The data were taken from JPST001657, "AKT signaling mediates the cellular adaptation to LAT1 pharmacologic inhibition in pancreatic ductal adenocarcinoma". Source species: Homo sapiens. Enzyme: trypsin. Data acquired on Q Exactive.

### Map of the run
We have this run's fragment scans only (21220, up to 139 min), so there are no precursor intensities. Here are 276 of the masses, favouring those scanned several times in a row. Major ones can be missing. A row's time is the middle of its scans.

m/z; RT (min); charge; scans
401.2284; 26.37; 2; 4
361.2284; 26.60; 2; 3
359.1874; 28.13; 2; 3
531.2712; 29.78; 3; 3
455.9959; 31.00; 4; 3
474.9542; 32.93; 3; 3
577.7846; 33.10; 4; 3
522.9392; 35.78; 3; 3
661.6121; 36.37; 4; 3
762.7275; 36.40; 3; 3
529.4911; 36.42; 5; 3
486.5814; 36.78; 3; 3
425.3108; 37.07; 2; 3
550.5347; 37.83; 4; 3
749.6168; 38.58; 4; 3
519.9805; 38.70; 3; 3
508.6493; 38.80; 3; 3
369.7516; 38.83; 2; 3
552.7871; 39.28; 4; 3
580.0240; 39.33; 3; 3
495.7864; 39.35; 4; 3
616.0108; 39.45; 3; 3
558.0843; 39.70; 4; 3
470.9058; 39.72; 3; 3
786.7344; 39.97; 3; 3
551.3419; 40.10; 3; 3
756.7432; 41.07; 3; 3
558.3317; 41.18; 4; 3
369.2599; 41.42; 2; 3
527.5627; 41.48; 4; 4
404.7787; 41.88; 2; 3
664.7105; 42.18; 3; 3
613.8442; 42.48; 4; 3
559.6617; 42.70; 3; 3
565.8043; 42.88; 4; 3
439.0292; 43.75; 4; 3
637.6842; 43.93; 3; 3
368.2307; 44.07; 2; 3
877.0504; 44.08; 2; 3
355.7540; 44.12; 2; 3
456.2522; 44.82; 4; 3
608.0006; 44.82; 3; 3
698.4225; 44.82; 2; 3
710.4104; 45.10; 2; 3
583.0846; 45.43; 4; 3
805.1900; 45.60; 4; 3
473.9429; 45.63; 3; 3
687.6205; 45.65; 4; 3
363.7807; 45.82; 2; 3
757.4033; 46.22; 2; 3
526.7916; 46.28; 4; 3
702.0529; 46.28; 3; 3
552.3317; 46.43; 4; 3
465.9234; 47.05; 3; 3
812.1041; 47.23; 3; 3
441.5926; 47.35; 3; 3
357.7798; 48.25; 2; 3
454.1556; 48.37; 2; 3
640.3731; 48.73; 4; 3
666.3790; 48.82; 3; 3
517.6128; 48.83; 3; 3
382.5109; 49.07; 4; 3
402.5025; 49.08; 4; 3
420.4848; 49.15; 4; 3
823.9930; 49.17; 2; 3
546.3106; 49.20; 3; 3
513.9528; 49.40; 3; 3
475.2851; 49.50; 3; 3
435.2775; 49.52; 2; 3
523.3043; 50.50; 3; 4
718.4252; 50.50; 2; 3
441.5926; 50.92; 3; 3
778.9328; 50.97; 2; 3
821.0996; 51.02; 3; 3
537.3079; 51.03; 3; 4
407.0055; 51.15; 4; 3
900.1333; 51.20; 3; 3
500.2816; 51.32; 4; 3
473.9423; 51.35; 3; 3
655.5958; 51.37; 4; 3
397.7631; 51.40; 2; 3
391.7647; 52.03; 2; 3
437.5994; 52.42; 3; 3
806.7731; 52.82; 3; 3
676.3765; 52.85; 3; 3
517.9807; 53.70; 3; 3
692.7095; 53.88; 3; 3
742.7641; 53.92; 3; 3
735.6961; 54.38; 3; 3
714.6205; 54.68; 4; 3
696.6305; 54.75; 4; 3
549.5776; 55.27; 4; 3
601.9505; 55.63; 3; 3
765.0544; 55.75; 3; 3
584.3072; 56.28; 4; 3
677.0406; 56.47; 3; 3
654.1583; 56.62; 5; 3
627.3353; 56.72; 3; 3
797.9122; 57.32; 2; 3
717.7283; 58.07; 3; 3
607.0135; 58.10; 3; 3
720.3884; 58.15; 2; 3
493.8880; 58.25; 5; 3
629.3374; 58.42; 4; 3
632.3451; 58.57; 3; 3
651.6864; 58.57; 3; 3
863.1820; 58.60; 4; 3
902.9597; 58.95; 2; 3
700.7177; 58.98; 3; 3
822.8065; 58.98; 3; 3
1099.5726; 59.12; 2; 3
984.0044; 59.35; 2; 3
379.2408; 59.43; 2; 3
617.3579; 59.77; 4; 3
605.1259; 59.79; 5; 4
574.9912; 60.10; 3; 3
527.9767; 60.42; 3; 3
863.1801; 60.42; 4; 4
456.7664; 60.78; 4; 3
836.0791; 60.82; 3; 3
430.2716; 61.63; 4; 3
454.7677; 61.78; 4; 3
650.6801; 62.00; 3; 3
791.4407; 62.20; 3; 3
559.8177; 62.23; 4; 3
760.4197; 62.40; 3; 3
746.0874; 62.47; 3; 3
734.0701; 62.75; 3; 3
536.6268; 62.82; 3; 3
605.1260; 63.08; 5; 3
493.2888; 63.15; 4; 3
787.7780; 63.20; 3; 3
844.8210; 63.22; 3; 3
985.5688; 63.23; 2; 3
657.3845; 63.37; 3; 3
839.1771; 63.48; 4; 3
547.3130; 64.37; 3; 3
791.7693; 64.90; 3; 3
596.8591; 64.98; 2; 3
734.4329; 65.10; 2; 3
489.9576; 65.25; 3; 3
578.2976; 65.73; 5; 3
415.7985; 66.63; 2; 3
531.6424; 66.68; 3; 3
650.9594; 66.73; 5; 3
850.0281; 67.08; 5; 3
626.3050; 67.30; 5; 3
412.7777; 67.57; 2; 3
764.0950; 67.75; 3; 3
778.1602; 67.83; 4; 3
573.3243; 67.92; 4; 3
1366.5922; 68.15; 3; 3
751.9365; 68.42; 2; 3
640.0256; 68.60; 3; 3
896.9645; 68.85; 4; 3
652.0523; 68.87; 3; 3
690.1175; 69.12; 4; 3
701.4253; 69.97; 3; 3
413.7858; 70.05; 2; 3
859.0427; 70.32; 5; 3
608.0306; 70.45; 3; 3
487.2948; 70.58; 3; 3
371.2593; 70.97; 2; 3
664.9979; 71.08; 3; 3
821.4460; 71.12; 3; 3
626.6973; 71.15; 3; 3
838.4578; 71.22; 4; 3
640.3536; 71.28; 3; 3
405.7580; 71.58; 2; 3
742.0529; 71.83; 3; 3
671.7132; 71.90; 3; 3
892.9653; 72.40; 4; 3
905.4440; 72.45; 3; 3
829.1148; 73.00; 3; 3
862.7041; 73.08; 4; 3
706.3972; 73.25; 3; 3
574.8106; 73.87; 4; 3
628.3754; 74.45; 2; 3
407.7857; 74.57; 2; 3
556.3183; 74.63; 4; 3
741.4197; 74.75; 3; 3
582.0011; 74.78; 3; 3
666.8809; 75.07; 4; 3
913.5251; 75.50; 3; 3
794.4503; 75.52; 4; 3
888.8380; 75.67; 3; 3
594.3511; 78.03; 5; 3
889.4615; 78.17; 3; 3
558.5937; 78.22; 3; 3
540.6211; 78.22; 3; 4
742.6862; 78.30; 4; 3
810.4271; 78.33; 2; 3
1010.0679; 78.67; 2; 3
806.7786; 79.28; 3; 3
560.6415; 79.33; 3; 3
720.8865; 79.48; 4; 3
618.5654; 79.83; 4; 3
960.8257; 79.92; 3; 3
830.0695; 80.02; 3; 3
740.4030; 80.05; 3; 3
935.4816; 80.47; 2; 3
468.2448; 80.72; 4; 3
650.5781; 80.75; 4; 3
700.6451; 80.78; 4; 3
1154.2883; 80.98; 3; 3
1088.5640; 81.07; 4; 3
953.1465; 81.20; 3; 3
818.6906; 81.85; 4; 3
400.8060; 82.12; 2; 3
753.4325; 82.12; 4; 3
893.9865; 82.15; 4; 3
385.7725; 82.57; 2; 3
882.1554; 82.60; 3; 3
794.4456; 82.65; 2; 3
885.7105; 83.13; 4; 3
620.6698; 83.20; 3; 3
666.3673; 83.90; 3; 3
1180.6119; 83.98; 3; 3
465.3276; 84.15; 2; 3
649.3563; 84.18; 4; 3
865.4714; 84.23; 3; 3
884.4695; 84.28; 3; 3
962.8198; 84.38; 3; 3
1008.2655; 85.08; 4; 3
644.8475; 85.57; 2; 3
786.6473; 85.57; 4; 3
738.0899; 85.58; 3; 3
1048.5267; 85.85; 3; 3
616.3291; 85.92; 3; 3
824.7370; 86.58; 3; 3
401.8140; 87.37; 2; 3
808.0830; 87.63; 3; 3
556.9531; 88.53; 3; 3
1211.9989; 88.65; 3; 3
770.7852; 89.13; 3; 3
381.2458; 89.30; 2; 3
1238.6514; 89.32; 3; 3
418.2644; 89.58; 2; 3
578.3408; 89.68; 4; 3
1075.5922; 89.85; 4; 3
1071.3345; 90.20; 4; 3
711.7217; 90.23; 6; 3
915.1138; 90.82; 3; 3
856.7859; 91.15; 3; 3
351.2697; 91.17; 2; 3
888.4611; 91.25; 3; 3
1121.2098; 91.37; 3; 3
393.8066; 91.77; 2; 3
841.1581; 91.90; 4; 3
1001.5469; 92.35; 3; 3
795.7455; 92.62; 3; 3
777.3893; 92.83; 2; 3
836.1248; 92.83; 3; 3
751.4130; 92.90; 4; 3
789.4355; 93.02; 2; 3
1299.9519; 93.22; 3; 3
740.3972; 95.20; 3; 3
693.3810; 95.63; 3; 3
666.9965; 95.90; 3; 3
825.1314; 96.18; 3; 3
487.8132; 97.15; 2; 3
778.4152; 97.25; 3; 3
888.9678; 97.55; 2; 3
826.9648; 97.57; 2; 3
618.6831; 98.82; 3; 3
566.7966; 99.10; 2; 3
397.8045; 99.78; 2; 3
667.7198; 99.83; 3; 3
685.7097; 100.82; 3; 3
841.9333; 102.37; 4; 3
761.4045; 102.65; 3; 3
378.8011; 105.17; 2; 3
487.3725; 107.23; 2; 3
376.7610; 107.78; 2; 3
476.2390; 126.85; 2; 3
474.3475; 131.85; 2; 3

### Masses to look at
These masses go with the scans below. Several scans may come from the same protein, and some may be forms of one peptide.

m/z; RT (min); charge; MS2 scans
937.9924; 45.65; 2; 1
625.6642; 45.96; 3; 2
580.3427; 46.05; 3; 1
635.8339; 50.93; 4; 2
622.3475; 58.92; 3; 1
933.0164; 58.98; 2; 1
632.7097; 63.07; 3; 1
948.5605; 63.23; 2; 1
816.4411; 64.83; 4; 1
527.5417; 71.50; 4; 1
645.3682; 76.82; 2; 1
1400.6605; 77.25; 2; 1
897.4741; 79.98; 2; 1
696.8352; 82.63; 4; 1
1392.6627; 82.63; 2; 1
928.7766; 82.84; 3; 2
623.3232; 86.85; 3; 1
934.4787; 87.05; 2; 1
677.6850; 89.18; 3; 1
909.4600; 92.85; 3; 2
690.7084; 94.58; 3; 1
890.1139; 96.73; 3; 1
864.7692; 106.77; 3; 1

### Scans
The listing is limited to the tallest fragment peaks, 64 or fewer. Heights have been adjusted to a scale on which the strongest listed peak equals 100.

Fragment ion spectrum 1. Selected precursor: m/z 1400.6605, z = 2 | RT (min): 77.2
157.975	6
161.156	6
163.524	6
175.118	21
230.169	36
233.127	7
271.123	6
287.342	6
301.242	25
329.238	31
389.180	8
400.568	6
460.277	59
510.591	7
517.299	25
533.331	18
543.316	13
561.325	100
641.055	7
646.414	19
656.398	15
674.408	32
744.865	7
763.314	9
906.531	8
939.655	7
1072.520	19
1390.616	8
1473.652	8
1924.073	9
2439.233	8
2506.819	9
Assignment: [+229.1629]-VMTIPYQPM[+15.9949]PASS[+79.9663]PVIC[+57.0215]AGGQDR - 70% or [+229.1629]-VMTIPY[+79.9663]QPM[+15.9949]PASSPVIC[+57.0215]AGGQDR - 10% or [+229.1629]-VMTIPYQPM[+15.9949]PAS[+79.9663]SPVIC[+57.0215]AGGQDR - 10%
The peaks do not settle the modification site.
Protein: Poly(rC)-binding protein 1 (PCBP1, Q15365)
Labelled peaks for the leading candidate:
175.118,y1
763.314,y7
1072.520,y10
329.238,b1
460.277,b2
561.325,b3
674.408,b4
543.316,b3-H2O
656.398,b4-H2O
301.242,a1
533.331,a3
646.414,a4
389.180,PYQ internal
230.169,tag ion

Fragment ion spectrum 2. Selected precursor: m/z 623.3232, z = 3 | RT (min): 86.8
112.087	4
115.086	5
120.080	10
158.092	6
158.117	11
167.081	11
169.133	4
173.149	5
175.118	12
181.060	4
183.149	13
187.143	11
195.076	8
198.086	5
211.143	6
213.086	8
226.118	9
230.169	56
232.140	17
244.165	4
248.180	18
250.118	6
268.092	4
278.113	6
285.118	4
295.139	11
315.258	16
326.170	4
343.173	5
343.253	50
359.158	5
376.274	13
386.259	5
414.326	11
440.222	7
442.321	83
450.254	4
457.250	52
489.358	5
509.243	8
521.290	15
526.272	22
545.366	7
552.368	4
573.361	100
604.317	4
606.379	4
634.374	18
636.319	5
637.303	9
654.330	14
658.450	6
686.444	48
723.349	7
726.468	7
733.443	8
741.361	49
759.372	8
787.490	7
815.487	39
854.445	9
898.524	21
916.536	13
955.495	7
Assignment: [+229.1629]-LVMLETLSQS[+79.9663]PQGR - 99%
Protein: Poly(rC)-binding protein 1 (PCBP1, Q15365)
Labelled peaks:
175.118,y1
232.140,y2
457.250,y4
343.253,b1
442.321,b2
573.361,b3
686.444,b4
815.487,b5
916.536,b6
158.092,y1-NH3
343.173,y3-NH3
440.222,y4-NH3
526.272,y5-H3PO4
654.330,y6-H3PO4
741.361,y7-H3PO4
854.445,y8-H3PO4
955.495,y9-H3PO4
898.524,b6-H2O
315.258,a1
414.326,a2
545.366,a3
658.450,a4
787.490,a5
226.118,PQ internal
112.087,imm. R-NH3
230.169,tag ion

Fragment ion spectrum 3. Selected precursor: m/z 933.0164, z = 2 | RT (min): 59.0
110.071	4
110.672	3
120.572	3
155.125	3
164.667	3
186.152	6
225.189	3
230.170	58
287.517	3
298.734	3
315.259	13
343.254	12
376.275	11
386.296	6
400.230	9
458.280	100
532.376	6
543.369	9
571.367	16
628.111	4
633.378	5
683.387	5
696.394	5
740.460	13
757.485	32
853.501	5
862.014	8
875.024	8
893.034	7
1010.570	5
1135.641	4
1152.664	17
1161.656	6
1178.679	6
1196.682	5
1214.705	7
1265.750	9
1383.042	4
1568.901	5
Assignment: [+229.1629]-LDIPTGTT[+79.9663]PQRK[+229.1629] - 65% or [+229.1629]-LDIPT[+79.9663]GTTPQRK[+229.1629] - 20% or [+229.1629]-LDIPTGT[+79.9663]TPQRK[+229.1629] - 10%
The peaks do not settle the modification site.
Protein: Kinesin-like protein KIF11 (KIF11, P52732)
Labelled peaks for the leading candidate:
376.275,y1
532.376,y2
757.485,y4
343.254,b1
458.280,b2
571.367,b3
740.460,y4-NH3
1010.570,b8-H3PO4
696.394,b11-H3PO4++
315.259,a1
543.369,a3
230.170,tag ion

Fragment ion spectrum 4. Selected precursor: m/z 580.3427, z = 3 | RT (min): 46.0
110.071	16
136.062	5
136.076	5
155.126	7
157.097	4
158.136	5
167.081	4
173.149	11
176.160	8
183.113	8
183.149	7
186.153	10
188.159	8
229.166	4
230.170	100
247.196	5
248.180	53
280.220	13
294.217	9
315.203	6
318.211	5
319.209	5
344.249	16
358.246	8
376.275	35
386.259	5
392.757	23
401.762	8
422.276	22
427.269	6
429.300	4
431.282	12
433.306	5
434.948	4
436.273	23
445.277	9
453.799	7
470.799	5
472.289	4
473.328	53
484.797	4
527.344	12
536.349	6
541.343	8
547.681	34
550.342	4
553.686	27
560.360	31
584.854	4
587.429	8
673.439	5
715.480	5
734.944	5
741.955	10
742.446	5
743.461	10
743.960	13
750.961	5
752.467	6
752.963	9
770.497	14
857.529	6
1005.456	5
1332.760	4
Assignment: [+229.1629]-K[+229.1629]QS[+79.9663]SPISPK[+229.1629] - 80% or [+229.1629]-K[+229.1629]QSS[+79.9663]PISPK[+229.1629] - 15%
The peaks do not settle the modification site.
Protein: Thrombospondin type-1 domain-containing protein 1 (THSD1, Q9NS62)
Labelled peaks for the leading candidate:
376.275,y1
473.328,y2
560.360,y3
673.439,y4
770.497,y5
857.529,y6
587.429,b1
294.217,b1++
715.480,b2
358.246,b2++
392.757,b3-H3PO4++
436.273,b4-H3PO4++
484.797,b5-H3PO4++
541.343,b6-H3PO4++
584.854,b7-H3PO4++
547.681,parent-H3PO4+++
230.170,tag ion

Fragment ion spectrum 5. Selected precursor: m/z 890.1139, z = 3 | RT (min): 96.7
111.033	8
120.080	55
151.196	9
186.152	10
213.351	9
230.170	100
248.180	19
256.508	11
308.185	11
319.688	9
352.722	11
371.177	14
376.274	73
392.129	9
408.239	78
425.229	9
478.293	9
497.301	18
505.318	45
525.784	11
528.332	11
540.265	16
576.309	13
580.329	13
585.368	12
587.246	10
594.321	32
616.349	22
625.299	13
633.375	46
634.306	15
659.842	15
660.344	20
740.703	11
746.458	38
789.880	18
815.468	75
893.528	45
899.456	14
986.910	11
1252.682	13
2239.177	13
Assignment: [+229.1629]-RQAFT[+79.9663]PSSTMMEVFLQEK[+229.1629] - 99%
Protein: Ubiquitin-associated protein 2-like (UBAP2L, Q14157)
Labelled peaks:
376.274,y1
505.318,y2
633.375,y3
746.458,y4
893.528,y5
1252.682,y8
585.368,b3
616.349,y3-NH3
308.185,y3-H2O++
497.301,b2-NH3
815.468,b5-H3PO4
408.239,b5-H3PO4++
540.265,b7-H2O++
594.321,b9-H3PO4++
634.306,b9-H2O++
659.842,b10-H3PO4++
789.880,b12-H3PO4++
392.129,MME internal
120.080,imm. F
230.170,tag ion
660.344,b10-H3PO4++ isotope

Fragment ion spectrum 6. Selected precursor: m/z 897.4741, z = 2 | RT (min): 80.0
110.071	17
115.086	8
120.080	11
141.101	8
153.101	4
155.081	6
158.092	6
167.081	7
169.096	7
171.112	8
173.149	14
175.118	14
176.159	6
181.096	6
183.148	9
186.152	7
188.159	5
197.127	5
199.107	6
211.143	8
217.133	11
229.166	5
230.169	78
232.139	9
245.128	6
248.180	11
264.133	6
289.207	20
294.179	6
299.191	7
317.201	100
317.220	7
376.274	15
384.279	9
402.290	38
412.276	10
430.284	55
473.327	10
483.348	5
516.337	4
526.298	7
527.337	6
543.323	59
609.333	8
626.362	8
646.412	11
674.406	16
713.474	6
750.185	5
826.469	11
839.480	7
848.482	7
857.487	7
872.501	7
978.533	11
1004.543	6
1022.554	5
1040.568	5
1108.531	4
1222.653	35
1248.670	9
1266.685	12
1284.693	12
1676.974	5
Assignment: [+229.1629]-SIPFPTPTT[+79.9663]PLTGR - 95%
Protein: Ubiquitin-associated protein 2-like (UBAP2L, Q14157)
Labelled peaks:
175.118,y1
232.139,y2
543.323,y5
317.201,b1
430.284,b2
527.337,b3
674.406,b4
872.501,b6
158.092,y1-NH3
526.298,y5-NH3
626.362,y6-H3PO4
1022.554,y10-H3PO4
1266.685,y12-H3PO4
412.276,b2-H2O
289.207,a1
402.290,a2
646.412,a4
848.482,parent-H3PO4++
171.112,PT-CO internal
181.096,PT-H2O internal
183.148,IP-CO internal
199.107,PT internal
211.143,IP internal
217.133,PF-CO internal
245.128,PF internal
120.080,imm. F
230.169,tag ion

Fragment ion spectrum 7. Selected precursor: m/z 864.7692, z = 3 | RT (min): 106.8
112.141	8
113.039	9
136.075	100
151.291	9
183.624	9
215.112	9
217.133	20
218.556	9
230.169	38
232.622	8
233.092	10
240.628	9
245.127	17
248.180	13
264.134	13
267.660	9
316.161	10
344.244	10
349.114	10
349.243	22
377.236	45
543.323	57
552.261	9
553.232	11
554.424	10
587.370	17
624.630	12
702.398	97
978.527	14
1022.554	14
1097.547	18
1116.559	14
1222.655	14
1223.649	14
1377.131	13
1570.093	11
Assignment: [+229.1629]-FPLDYYSIPFPTPTT[+79.9663]PLTGR - 50% or [+229.1629]-FPLDYYSIPFPT[+79.9663]PTTPLTGR - 20% or [+229.1629]-FPLDYYSIPFPTPT[+79.9663]TPLTGR - 10% or another sequence or form - 20%
The peaks do not settle the modification site.
Protein: Ubiquitin-associated protein 2-like (UBAP2L, Q14157)
Labelled peaks for the leading candidate:
543.323,y5
377.236,b1
587.370,b3
702.398,b4
215.112,y2-NH3
316.161,y3-NH3
1022.554,y10-H3PO4
552.261,y10-NH3++
1097.547,b7-H2O
349.243,a1
217.133,PF-CO internal
245.127,PF internal
136.075,imm. Y
230.169,tag ion

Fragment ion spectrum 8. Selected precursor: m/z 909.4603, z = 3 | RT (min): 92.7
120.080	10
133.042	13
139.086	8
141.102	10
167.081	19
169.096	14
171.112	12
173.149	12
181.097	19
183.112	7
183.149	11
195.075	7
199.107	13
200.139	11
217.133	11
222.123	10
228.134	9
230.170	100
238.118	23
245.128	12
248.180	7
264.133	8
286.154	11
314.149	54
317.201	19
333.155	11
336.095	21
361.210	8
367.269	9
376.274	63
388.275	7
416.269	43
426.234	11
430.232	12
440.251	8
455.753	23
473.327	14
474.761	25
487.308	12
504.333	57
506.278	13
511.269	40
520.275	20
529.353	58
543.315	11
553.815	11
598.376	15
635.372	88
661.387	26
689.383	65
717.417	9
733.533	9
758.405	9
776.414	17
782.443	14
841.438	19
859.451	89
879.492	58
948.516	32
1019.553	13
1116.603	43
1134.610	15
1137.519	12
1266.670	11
Assignment: none found

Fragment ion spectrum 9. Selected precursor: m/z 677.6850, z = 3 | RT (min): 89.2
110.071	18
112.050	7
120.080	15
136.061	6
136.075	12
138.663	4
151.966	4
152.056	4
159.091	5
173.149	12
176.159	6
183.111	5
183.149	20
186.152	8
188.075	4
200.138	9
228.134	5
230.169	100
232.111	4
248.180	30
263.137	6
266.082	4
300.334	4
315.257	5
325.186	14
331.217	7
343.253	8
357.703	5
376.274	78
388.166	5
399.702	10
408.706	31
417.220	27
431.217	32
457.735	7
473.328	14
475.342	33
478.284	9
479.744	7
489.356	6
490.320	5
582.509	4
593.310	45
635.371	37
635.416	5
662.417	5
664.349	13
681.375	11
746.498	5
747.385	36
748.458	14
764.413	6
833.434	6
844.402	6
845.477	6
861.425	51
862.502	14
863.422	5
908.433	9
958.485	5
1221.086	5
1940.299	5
Assignment: [+229.1629]-TFDAT[+79.9663]NPLNLC[+57.0215]VK[+229.1629] - 99%
Protein: Serine/threonine-protein kinase Nek9 (NEK9, Q8TD19)
Labelled peaks:
376.274,y1
475.342,y2
635.371,y3
748.458,y4
862.502,y5
331.217,b1
478.284,b2
593.310,b3
664.349,b4
845.477,y5-NH3
747.385,b5-H3PO4
861.425,b6-H3PO4
958.485,b7-H3PO4
200.138,LN-CO internal
228.134,LN internal
325.186,NPL internal
388.166,NLC[+57.0215] internal
120.080,imm. F
230.169,tag ion

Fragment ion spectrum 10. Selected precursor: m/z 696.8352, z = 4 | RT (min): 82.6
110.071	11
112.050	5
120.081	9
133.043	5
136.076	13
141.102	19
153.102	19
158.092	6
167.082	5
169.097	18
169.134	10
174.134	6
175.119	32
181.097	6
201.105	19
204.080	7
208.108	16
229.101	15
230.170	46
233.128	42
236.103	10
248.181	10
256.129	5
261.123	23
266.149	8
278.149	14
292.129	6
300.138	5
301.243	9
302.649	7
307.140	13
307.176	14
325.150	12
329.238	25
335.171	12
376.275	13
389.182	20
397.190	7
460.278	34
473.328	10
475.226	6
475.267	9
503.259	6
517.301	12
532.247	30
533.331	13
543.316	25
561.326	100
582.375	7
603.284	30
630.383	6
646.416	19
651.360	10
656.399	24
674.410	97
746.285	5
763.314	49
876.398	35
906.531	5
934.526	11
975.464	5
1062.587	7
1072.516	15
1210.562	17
Assignment: [+229.1629]-VMTIPYQPMPASS[+79.9663]PVIC[+57.0215]AGGQDR - 80% or [+229.1629]-VMTIPYQPMPAS[+79.9663]SPVIC[+57.0215]AGGQDR - 20%
The peaks do not settle the modification site.
Protein: Poly(rC)-binding protein 1 (PCBP1, Q15365)
Labelled peaks for the leading candidate:
175.119,y1
475.226,y4
532.247,y5
603.284,y6
763.314,y7
876.398,y8
975.464,y9
1072.516,y10
329.238,b1
460.278,b2
561.326,b3
674.410,b4
934.526,b6
1062.587,b7
158.092,y1-NH3
746.285,y7-NH3
543.316,b3-H2O
656.399,b4-H2O
301.243,a1
533.331,a3
646.416,a4
906.531,a6
141.102,PA-CO internal
169.097,PA internal
201.105,PM-CO internal
229.101,PM internal
233.128,PY-CO internal
256.129,PAS internal
261.123,PY internal
292.129,YQ internal
300.138,MPA internal
389.182,PYQ internal
397.190,PMPA internal
133.043,imm. C(cam)
136.076,imm. Y
230.170,tag ion

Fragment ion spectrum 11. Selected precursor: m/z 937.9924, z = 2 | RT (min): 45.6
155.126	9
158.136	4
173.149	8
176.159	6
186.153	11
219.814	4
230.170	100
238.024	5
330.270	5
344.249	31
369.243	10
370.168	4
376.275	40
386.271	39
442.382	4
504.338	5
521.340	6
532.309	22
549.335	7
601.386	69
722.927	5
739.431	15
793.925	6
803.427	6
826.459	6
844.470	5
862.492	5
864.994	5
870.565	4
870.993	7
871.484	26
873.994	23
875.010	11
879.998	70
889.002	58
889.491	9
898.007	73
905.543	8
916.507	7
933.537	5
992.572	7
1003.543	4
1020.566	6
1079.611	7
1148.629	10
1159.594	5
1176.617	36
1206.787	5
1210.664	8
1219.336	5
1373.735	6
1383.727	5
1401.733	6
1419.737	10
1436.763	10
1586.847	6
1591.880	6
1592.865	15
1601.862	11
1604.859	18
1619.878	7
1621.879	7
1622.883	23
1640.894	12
Assignment: [+229.1629]-RYPSSISSS[+79.9663]PQK[+229.1629] - 90% or [+229.1629]-RYPSSISS[+79.9663]SPQK[+229.1629] - 10%
The peaks do not settle the modification site.
Protein: Ubiquitin-associated protein 2-like (UBAP2L, Q14157)
Labelled peaks for the leading candidate:
376.275,y1
504.338,y2
601.386,y3
386.271,b1
549.335,b2
933.537,b6
1020.566,b7
844.470,y6-H3PO4
532.309,b2-NH3
803.427,b5-NH3
916.507,b6-NH3
1003.543,b7-NH3
1176.617,b9-H3PO4
1401.733,b11-H3PO4
521.340,a2
905.543,a6
992.572,a7
889.002,parent-H3PO4++
230.170,tag ion

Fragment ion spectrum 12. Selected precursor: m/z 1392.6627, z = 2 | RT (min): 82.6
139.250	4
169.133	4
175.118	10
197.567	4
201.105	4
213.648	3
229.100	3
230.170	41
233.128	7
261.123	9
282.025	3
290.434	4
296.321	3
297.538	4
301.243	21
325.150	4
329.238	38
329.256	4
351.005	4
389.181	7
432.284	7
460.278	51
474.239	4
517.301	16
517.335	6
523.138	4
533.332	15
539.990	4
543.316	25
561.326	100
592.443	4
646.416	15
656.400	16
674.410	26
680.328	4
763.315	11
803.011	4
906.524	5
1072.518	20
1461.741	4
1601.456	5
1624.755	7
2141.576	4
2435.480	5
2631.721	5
Assignment: [+229.1629]-VMTIPYQPMPASS[+79.9663]PVIC[+57.0215]AGGQDR - 75% or [+229.1629]-VMTIPYQPMPAS[+79.9663]SPVIC[+57.0215]AGGQDR - 10% or another sequence or form - 15%
The peaks do not settle the modification site.
Protein: Poly(rC)-binding protein 1 (PCBP1, Q15365)
Labelled peaks for the leading candidate:
175.118,y1
763.315,y7
1072.518,y10
329.238,b1
460.278,b2
561.326,b3
674.410,b4
1624.755,y16-H3PO4
543.316,b3-H2O
656.400,b4-H2O
301.243,a1
432.284,a2
533.332,a3
646.416,a4
201.105,PM-CO internal
229.100,PM internal
233.128,PY-CO internal
261.123,PY internal
389.181,PYQ internal
230.170,tag ion

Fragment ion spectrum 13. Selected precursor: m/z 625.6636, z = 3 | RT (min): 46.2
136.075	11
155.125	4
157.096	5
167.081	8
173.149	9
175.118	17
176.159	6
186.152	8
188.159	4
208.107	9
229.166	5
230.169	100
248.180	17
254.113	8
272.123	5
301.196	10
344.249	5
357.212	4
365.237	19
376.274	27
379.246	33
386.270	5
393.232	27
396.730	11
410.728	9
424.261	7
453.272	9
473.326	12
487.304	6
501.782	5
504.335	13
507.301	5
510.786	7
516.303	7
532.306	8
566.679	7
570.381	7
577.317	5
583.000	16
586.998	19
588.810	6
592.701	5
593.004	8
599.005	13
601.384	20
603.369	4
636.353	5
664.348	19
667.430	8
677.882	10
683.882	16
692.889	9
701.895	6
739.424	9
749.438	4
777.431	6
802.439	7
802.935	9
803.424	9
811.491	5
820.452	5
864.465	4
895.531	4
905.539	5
Same neutral mass as scan 11, in a different charge state. Shared peaks include that scan's b1, y1, y2 and y3.
Assignment: [+229.1629]-RYPSSISSS[+79.9663]PQK[+229.1629] - 55% or [+229.1629]-RYPSSIS[+79.9663]SSPQK[+229.1629] - 30% or [+229.1629]-RYPSSISS[+79.9663]SPQK[+229.1629] - 10%
The peaks do not settle the modification site.
Protein: Ubiquitin-associated protein 2-like (UBAP2L, Q14157)
Labelled peaks for the leading candidate:
376.274,y1
504.335,y2
601.384,y3
301.196,y3++
386.270,b1
820.452,b5
410.728,b5++
510.786,b7++
487.304,y2-NH3
532.306,b2-NH3
802.439,b5-H2O
803.424,b5-NH3
501.782,b7-H2O++
588.810,b9-H3PO4++
593.004,parent-H3PO4+++
254.113,PSS-H2O internal
272.123,PSS internal
136.075,imm. Y
230.169,tag ion

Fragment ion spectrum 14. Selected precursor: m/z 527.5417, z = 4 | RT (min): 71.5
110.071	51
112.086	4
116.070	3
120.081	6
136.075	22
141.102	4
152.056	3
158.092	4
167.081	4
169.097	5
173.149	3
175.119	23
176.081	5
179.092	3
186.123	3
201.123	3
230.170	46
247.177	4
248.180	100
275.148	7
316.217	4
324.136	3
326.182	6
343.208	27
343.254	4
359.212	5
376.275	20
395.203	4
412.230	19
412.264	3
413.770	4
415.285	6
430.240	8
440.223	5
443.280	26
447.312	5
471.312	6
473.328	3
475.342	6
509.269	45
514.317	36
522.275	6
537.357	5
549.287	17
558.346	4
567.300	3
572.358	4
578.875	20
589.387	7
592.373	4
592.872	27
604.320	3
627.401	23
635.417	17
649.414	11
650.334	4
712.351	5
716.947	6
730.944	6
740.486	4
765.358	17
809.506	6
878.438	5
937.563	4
Assignment: no confident match

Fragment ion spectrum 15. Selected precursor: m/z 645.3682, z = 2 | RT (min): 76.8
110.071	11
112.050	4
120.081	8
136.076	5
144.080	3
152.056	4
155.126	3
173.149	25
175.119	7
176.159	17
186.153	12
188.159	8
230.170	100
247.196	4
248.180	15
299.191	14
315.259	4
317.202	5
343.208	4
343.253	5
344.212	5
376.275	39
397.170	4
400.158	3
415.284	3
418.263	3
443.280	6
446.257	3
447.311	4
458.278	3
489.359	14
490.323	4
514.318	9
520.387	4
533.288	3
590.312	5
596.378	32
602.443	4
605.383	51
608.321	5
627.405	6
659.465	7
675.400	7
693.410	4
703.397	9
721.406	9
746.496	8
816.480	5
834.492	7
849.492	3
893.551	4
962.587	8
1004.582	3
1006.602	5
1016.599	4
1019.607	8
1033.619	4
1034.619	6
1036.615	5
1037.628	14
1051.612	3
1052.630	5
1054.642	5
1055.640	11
Assignment: [+229.1629]-S[+79.9663]FSGLIK[+229.1629] - 99%
Protein: Rho GTPase-activating protein 19 (ARHGAP19, Q14CB8)
Labelled peaks:
376.275,y1
489.359,y2
602.443,y3
659.465,y4
746.496,y5
397.170,b1
446.257,b2-H3PO4
533.288,b3-H3PO4
590.312,b4-H3PO4
703.397,b5-H3PO4
816.480,b6-H3PO4
596.378,parent-H3PO4++
120.081,imm. F
230.170,tag ion

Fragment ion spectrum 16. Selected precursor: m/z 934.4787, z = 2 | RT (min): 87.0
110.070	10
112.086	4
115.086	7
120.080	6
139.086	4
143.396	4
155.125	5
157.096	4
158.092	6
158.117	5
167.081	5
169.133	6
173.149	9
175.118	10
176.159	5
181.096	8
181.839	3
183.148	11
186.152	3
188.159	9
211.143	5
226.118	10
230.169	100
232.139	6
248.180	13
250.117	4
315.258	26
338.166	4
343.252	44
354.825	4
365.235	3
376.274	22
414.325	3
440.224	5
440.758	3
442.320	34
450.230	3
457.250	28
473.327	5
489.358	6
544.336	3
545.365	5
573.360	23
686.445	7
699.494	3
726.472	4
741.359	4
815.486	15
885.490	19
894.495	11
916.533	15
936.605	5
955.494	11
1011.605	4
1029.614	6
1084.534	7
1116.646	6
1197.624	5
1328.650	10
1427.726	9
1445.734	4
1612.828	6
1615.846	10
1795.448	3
Same neutral mass as scan 2, in a different charge state and at about the same time. The peaks in common include scan 2's b2, b3, b4, b5, b6, y1, y2 and y4.
Assignment: [+229.1629]-LVMLETLSQS[+79.9663]PQGR - 98%
Protein: Poly(rC)-binding protein 1 (PCBP1, Q15365)
Labelled peaks:
175.118,y1
232.139,y2
457.250,y4
343.252,b1
442.320,b2
573.360,b3
686.445,b4
815.486,b5
916.533,b6
1029.614,b7
1116.646,b8
158.092,y1-NH3
440.224,y4-NH3
741.359,y7-H3PO4
955.494,y9-H3PO4
1084.534,y10-H3PO4
1197.624,y11-H3PO4
1328.650,y12-H3PO4
1427.726,y13-H3PO4
1011.605,b7-H2O
315.258,a1
414.325,a2
545.365,a3
885.490,parent-H3PO4++
226.118,PQ internal
112.086,imm. R-NH3
230.169,tag ion

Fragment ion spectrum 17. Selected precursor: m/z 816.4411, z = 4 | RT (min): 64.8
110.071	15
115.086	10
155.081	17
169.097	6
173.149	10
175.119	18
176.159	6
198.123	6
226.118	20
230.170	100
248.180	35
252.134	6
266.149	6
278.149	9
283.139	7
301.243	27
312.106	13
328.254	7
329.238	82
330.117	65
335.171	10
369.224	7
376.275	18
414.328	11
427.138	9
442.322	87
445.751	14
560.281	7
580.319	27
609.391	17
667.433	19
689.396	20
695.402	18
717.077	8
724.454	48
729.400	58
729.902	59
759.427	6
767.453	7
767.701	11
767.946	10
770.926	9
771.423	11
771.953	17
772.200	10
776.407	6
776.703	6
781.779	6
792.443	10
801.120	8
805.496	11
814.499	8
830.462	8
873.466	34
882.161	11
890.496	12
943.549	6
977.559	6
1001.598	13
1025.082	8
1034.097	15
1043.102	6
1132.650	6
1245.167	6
Assignment: [+229.1629]-VLPQGPPT[+79.9663]PAK[+229.1629]T[+79.9663]PGASAALPGRPGGPPR - 85% or another sequence or form - 15%
Protein: Codanin-1 (CDAN1, Q8IWY9)
Labelled peaks:
175.119,y1
369.224,y3
580.319,y6
890.496,y9
445.751,y9++
729.400,y16++
329.238,b1
442.322,b2
667.433,b4
724.454,b5
776.407,y8-NH3
873.466,y9-NH3
770.926,y17-H3PO4++
1001.598,b8-H3PO4
301.243,a1
414.328,a2
155.081,GP internal
169.097,PA internal
198.123,PQ-CO internal
226.118,PQ internal
252.134,GPP internal
283.139,PQG internal
230.170,tag ion
729.902,y16++ isotope
771.423,y17-H3PO4++ isotope

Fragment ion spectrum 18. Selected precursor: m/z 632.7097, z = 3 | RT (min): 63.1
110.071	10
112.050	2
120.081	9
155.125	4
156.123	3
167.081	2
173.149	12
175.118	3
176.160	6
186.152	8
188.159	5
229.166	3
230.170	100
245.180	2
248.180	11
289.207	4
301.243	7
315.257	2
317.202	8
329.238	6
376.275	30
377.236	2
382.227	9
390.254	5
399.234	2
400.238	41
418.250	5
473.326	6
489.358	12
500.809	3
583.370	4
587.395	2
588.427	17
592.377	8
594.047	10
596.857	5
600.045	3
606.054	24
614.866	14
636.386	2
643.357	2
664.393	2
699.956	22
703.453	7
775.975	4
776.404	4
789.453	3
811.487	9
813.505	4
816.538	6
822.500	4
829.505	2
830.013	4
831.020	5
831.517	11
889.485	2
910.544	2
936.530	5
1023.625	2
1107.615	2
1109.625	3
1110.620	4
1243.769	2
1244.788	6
Assignment: [+229.1629]-ST[+79.9663]PQK[+229.1629]LDVIK[+229.1629] - 99%
Protein: Serine/threonine-protein kinase Nek9 (NEK9, Q8TD19)
Labelled peaks:
376.275,y1
489.358,y2
245.180,y2++
588.427,y3
703.453,y4
816.538,y5
587.395,y6++
699.956,y8++
317.202,b1
400.238,b2-H3PO4
289.207,a1
600.045,parent-H3PO4+++
811.487,PQK[+229.1629]LD internal
230.170,tag ion

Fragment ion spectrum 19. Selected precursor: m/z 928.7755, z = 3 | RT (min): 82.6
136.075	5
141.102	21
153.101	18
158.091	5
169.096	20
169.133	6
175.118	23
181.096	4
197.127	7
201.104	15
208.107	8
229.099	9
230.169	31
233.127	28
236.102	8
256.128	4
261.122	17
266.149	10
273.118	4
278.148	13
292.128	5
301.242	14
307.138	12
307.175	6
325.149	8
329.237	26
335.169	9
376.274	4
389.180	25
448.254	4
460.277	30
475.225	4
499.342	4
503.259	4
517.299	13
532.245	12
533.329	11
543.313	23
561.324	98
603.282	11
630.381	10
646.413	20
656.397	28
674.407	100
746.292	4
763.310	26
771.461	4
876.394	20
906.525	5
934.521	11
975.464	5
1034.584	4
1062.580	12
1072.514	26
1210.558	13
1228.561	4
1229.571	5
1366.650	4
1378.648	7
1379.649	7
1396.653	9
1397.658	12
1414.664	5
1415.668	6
Assignment: [+229.1629]-VMTIPYQPMPASS[+79.9663]PVIC[+57.0215]AGGQDR - 85% or [+229.1629]-VMTIPYQPMPAS[+79.9663]SPVIC[+57.0215]AGGQDR - 10%
The peaks do not settle the modification site.
Protein: Poly(rC)-binding protein 1 (PCBP1, Q15365)
Labelled peaks for the leading candidate:
175.118,y1
475.225,y4
532.245,y5
603.282,y6
763.310,y7
876.394,y8
975.464,y9
1072.514,y10
329.237,b1
460.277,b2
561.324,b3
674.407,b4
771.461,b5
934.521,b6
1062.580,b7
158.091,y1-NH3
273.118,y2-NH3
746.292,y7-NH3
1396.653,y14-H3PO4
543.313,b3-H2O
656.397,b4-H2O
301.242,a1
533.329,a3
646.413,a4
906.525,a6
1034.584,a7
141.102,PA-CO internal
169.096,PA internal
169.133,PV-CO internal
197.127,PV internal
201.104,PM-CO internal
229.099,PM internal
233.127,PY-CO internal
256.128,PAS internal
261.122,PY internal
292.128,YQ internal
389.180,PYQ internal
136.075,imm. Y
230.169,tag ion
1397.658,y14-H3PO4 isotope

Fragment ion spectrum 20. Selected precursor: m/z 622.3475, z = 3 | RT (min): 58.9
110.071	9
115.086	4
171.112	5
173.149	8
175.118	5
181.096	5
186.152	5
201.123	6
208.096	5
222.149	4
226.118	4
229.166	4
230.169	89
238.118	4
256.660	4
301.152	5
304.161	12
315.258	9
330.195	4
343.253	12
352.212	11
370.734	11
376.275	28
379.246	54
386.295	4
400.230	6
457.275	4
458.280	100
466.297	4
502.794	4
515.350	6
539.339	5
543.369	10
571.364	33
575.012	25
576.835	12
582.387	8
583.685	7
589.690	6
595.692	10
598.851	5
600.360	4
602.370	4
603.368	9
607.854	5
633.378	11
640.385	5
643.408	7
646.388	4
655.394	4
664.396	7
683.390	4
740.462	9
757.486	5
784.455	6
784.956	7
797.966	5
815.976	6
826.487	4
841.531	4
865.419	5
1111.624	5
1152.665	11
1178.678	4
Assignment: [+229.1629]-LDIPTGTT[+79.9663]PQRK[+229.1629] - 70% or [+229.1629]-LDIPTGT[+79.9663]TPQRK[+229.1629] - 20% or [+229.1629]-LDIPT[+79.9663]GTTPQRK[+229.1629] - 5%
The peaks do not settle the modification site.
Protein: Kinesin-like protein KIF11 (KIF11, P52732)
Labelled peaks for the leading candidate:
376.275,y1
757.486,y4
379.246,y4++
343.253,b1
458.280,b2
571.364,b3
826.487,b6
515.350,y2-NH3
643.408,y3-NH3
740.462,y4-NH3
370.734,y4-NH3++
598.851,y9-H3PO4++
655.394,y10-H3PO4++
315.258,a1
543.369,a3
589.690,parent-H3PO4+++
226.118,PQ internal
230.169,tag ion

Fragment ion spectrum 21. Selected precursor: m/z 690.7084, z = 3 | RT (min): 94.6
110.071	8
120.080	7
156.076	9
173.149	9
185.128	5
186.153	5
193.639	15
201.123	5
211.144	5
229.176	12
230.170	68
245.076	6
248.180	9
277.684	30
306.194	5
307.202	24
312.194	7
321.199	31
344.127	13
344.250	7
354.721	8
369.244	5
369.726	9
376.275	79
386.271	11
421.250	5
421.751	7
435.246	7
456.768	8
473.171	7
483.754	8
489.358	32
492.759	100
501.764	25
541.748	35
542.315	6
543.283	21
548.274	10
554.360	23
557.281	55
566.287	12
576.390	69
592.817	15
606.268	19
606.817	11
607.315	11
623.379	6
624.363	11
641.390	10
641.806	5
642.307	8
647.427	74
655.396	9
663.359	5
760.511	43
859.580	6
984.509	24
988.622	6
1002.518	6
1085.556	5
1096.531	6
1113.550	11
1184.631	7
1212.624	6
Assignment: [+229.1629]-RVS[+79.9663]SPMDEVLASLK[+229.1629] - 90% or [+229.1629]-RVSS[+79.9663]PMDEVLASLK[+229.1629] - 10%
The peaks do not settle the modification site.
Protein: Junction-mediating and -regulatory protein (JMY, Q8N9B5)
Labelled peaks for the leading candidate:
376.275,y1
489.358,y2
576.390,y3
647.427,y4
760.511,y5
859.580,y6
988.622,y7
386.271,b1
193.639,b1++
541.748,b7++
606.268,b8++
554.360,b3-H3PO4
277.684,b3-H3PO4++
641.390,b4-H3PO4
321.199,b4-H3PO4++
369.726,b5-H3PO4++
435.246,b6-H3PO4++
984.509,b7-H3PO4
492.759,b7-H3PO4++
1113.550,b8-H3PO4
557.281,b8-H3PO4++
1212.624,b9-H3PO4
606.817,b9-H3PO4++
663.359,b10-H3PO4++
185.128,LA internal
201.123,SL internal
245.076,DE internal
344.127,PMD internal
473.171,PMDE internal
230.170,tag ion
607.315,b9-H3PO4++ isotope

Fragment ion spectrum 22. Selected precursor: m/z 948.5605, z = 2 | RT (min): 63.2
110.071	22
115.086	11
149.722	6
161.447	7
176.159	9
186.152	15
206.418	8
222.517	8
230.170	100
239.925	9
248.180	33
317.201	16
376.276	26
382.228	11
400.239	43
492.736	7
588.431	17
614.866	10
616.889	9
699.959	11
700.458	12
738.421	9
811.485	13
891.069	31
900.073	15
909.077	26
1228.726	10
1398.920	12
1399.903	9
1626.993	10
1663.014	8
Same neutral mass as scan 18, at another charge and at about the same time. Shared peaks include that scan's b1, y1, y3 and y8++.
Assignment: [+229.1629]-ST[+79.9663]PQK[+229.1629]LDVIK[+229.1629] - 90%
Protein: Serine/threonine-protein kinase Nek9 (NEK9, Q8TD19)
Labelled peaks:
376.276,y1
588.431,y3
1398.920,y8
699.959,y8++
317.201,b1
400.239,b2-H3PO4
811.485,PQK[+229.1629]LD internal
230.170,tag ion
700.458,y8++ isotope

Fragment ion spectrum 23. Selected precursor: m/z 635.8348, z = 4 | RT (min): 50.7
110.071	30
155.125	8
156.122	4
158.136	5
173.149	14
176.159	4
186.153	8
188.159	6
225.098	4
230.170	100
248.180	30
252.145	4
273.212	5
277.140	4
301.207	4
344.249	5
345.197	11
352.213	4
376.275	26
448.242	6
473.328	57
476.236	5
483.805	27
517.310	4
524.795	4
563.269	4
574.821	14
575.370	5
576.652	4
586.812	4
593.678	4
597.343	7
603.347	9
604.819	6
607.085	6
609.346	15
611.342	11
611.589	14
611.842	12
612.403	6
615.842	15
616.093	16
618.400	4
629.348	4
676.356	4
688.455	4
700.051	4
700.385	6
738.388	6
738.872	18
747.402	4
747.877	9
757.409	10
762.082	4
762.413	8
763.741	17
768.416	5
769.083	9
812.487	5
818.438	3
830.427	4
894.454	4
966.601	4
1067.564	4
Assignment: [+229.1629]-DMSLK[+229.1629]DS[+79.9663]GSDLSHRPK[+229.1629] - 55% or [+229.1629]-DMSLK[+229.1629]DSGS[+79.9663]DLSHRPK[+229.1629] - 45%
The peaks do not settle the modification site.
Protein: Histone acetyltransferase KAT7 (KAT7, O95251)
Labelled peaks for the leading candidate:
376.275,y1
473.328,y2
966.601,y6
483.805,y6++
345.197,b1
476.236,b2
563.269,b3
676.356,b4
517.310,b5++
574.821,b6++
612.403,y3-NH3
738.872,b10-H3PO4++
448.242,a2
611.342,parent-H3PO4++++
110.071,imm. H
230.170,tag ion
611.589,parent-H3PO4++++ isotope
611.842,parent-H3PO4++++ 2nd isotope

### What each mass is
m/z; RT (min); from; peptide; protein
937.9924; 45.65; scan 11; [+229.1629]-RYPSSISSS[+79.9663]PQK[+229.1629] (site uncertain); UBAP2L
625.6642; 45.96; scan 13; [+229.1629]-RYPSSISSS[+79.9663]PQK[+229.1629] (site uncertain); UBAP2L
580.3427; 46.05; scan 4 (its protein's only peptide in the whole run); [+229.1629]-K[+229.1629]QS[+79.9663]SPISPK[+229.1629] (site uncertain); THSD1 (rests on one peptide)
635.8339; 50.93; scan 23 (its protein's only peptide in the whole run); [+229.1629]-DMSLK[+229.1629]DS[+79.9663]GSDLSHRPK[+229.1629] (site uncertain); KAT7 (rests on one peptide)
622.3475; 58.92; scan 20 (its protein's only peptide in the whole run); [+229.1629]-LDIPTGTT[+79.9663]PQRK[+229.1629] (site uncertain); KIF11 (rests on one peptide)
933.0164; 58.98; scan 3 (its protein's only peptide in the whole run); [+229.1629]-LDIPTGTT[+79.9663]PQRK[+229.1629] (site uncertain); KIF11 (rests on one peptide)
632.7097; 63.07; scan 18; [+229.1629]-ST[+79.9663]PQK[+229.1629]LDVIK[+229.1629]; NEK9
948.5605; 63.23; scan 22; [+229.1629]-ST[+79.9663]PQK[+229.1629]LDVIK[+229.1629]; NEK9
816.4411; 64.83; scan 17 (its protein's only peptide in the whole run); [+229.1629]-VLPQGPPT[+79.9663]PAK[+229.1629]T[+79.9663]PGASAALPGRPGGPPR; CDAN1 (rests on one peptide)
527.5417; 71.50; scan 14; not assigned; -
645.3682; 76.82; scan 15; [+229.1629]-S[+79.9663]FSGLIK[+229.1629]; ARHGAP19
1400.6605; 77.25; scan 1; [+229.1629]-VMTIPYQPM[+15.9949]PASS[+79.9663]PVIC[+57.0215]AGGQDR (site uncertain); PCBP1
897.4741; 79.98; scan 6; [+229.1629]-SIPFPTPTT[+79.9663]PLTGR; UBAP2L
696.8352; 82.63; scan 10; [+229.1629]-VMTIPYQPMPASS[+79.9663]PVIC[+57.0215]AGGQDR (site uncertain); PCBP1
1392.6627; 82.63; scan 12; [+229.1629]-VMTIPYQPMPASS[+79.9663]PVIC[+57.0215]AGGQDR (site uncertain); PCBP1
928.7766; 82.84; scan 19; [+229.1629]-VMTIPYQPMPASS[+79.9663]PVIC[+57.0215]AGGQDR (site uncertain); PCBP1
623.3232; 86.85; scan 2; [+229.1629]-LVMLETLSQS[+79.9663]PQGR; PCBP1
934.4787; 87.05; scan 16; [+229.1629]-LVMLETLSQS[+79.9663]PQGR; PCBP1
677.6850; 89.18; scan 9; [+229.1629]-TFDAT[+79.9663]NPLNLC[+57.0215]VK[+229.1629]; NEK9
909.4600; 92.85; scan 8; not assigned; -
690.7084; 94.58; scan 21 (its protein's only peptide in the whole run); [+229.1629]-RVS[+79.9663]SPMDEVLASLK[+229.1629] (site uncertain); JMY (rests on one peptide)
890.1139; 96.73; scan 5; [+229.1629]-RQAFT[+79.9663]PSSTMMEVFLQEK[+229.1629]; UBAP2L
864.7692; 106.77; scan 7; [+229.1629]-FPLDYYSIPFPTPTT[+79.9663]PLTGR (site uncertain); UBAP2L

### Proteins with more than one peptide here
- Scans 1, 2, 10, 12, 16 and 19: 2 peptides of Poly(rC)-binding protein 1 (PCBP1, Q15365). These scans cover residues 164-200 of its 356 residues.
- Scans 5, 6, 7, 11 and 13: 4 peptides of Ubiquitin-associated protein 2-like (UBAP2L, Q14157). These scans cover residues 421-438, 601-612 and 830-849 of its 1087 residues.
- Scans 9, 18 and 22: 2 peptides of Serine/threonine-protein kinase Nek9 (NEK9, Q8TD19). These scans cover residues 250-262 and 357-366 of its 979 residues.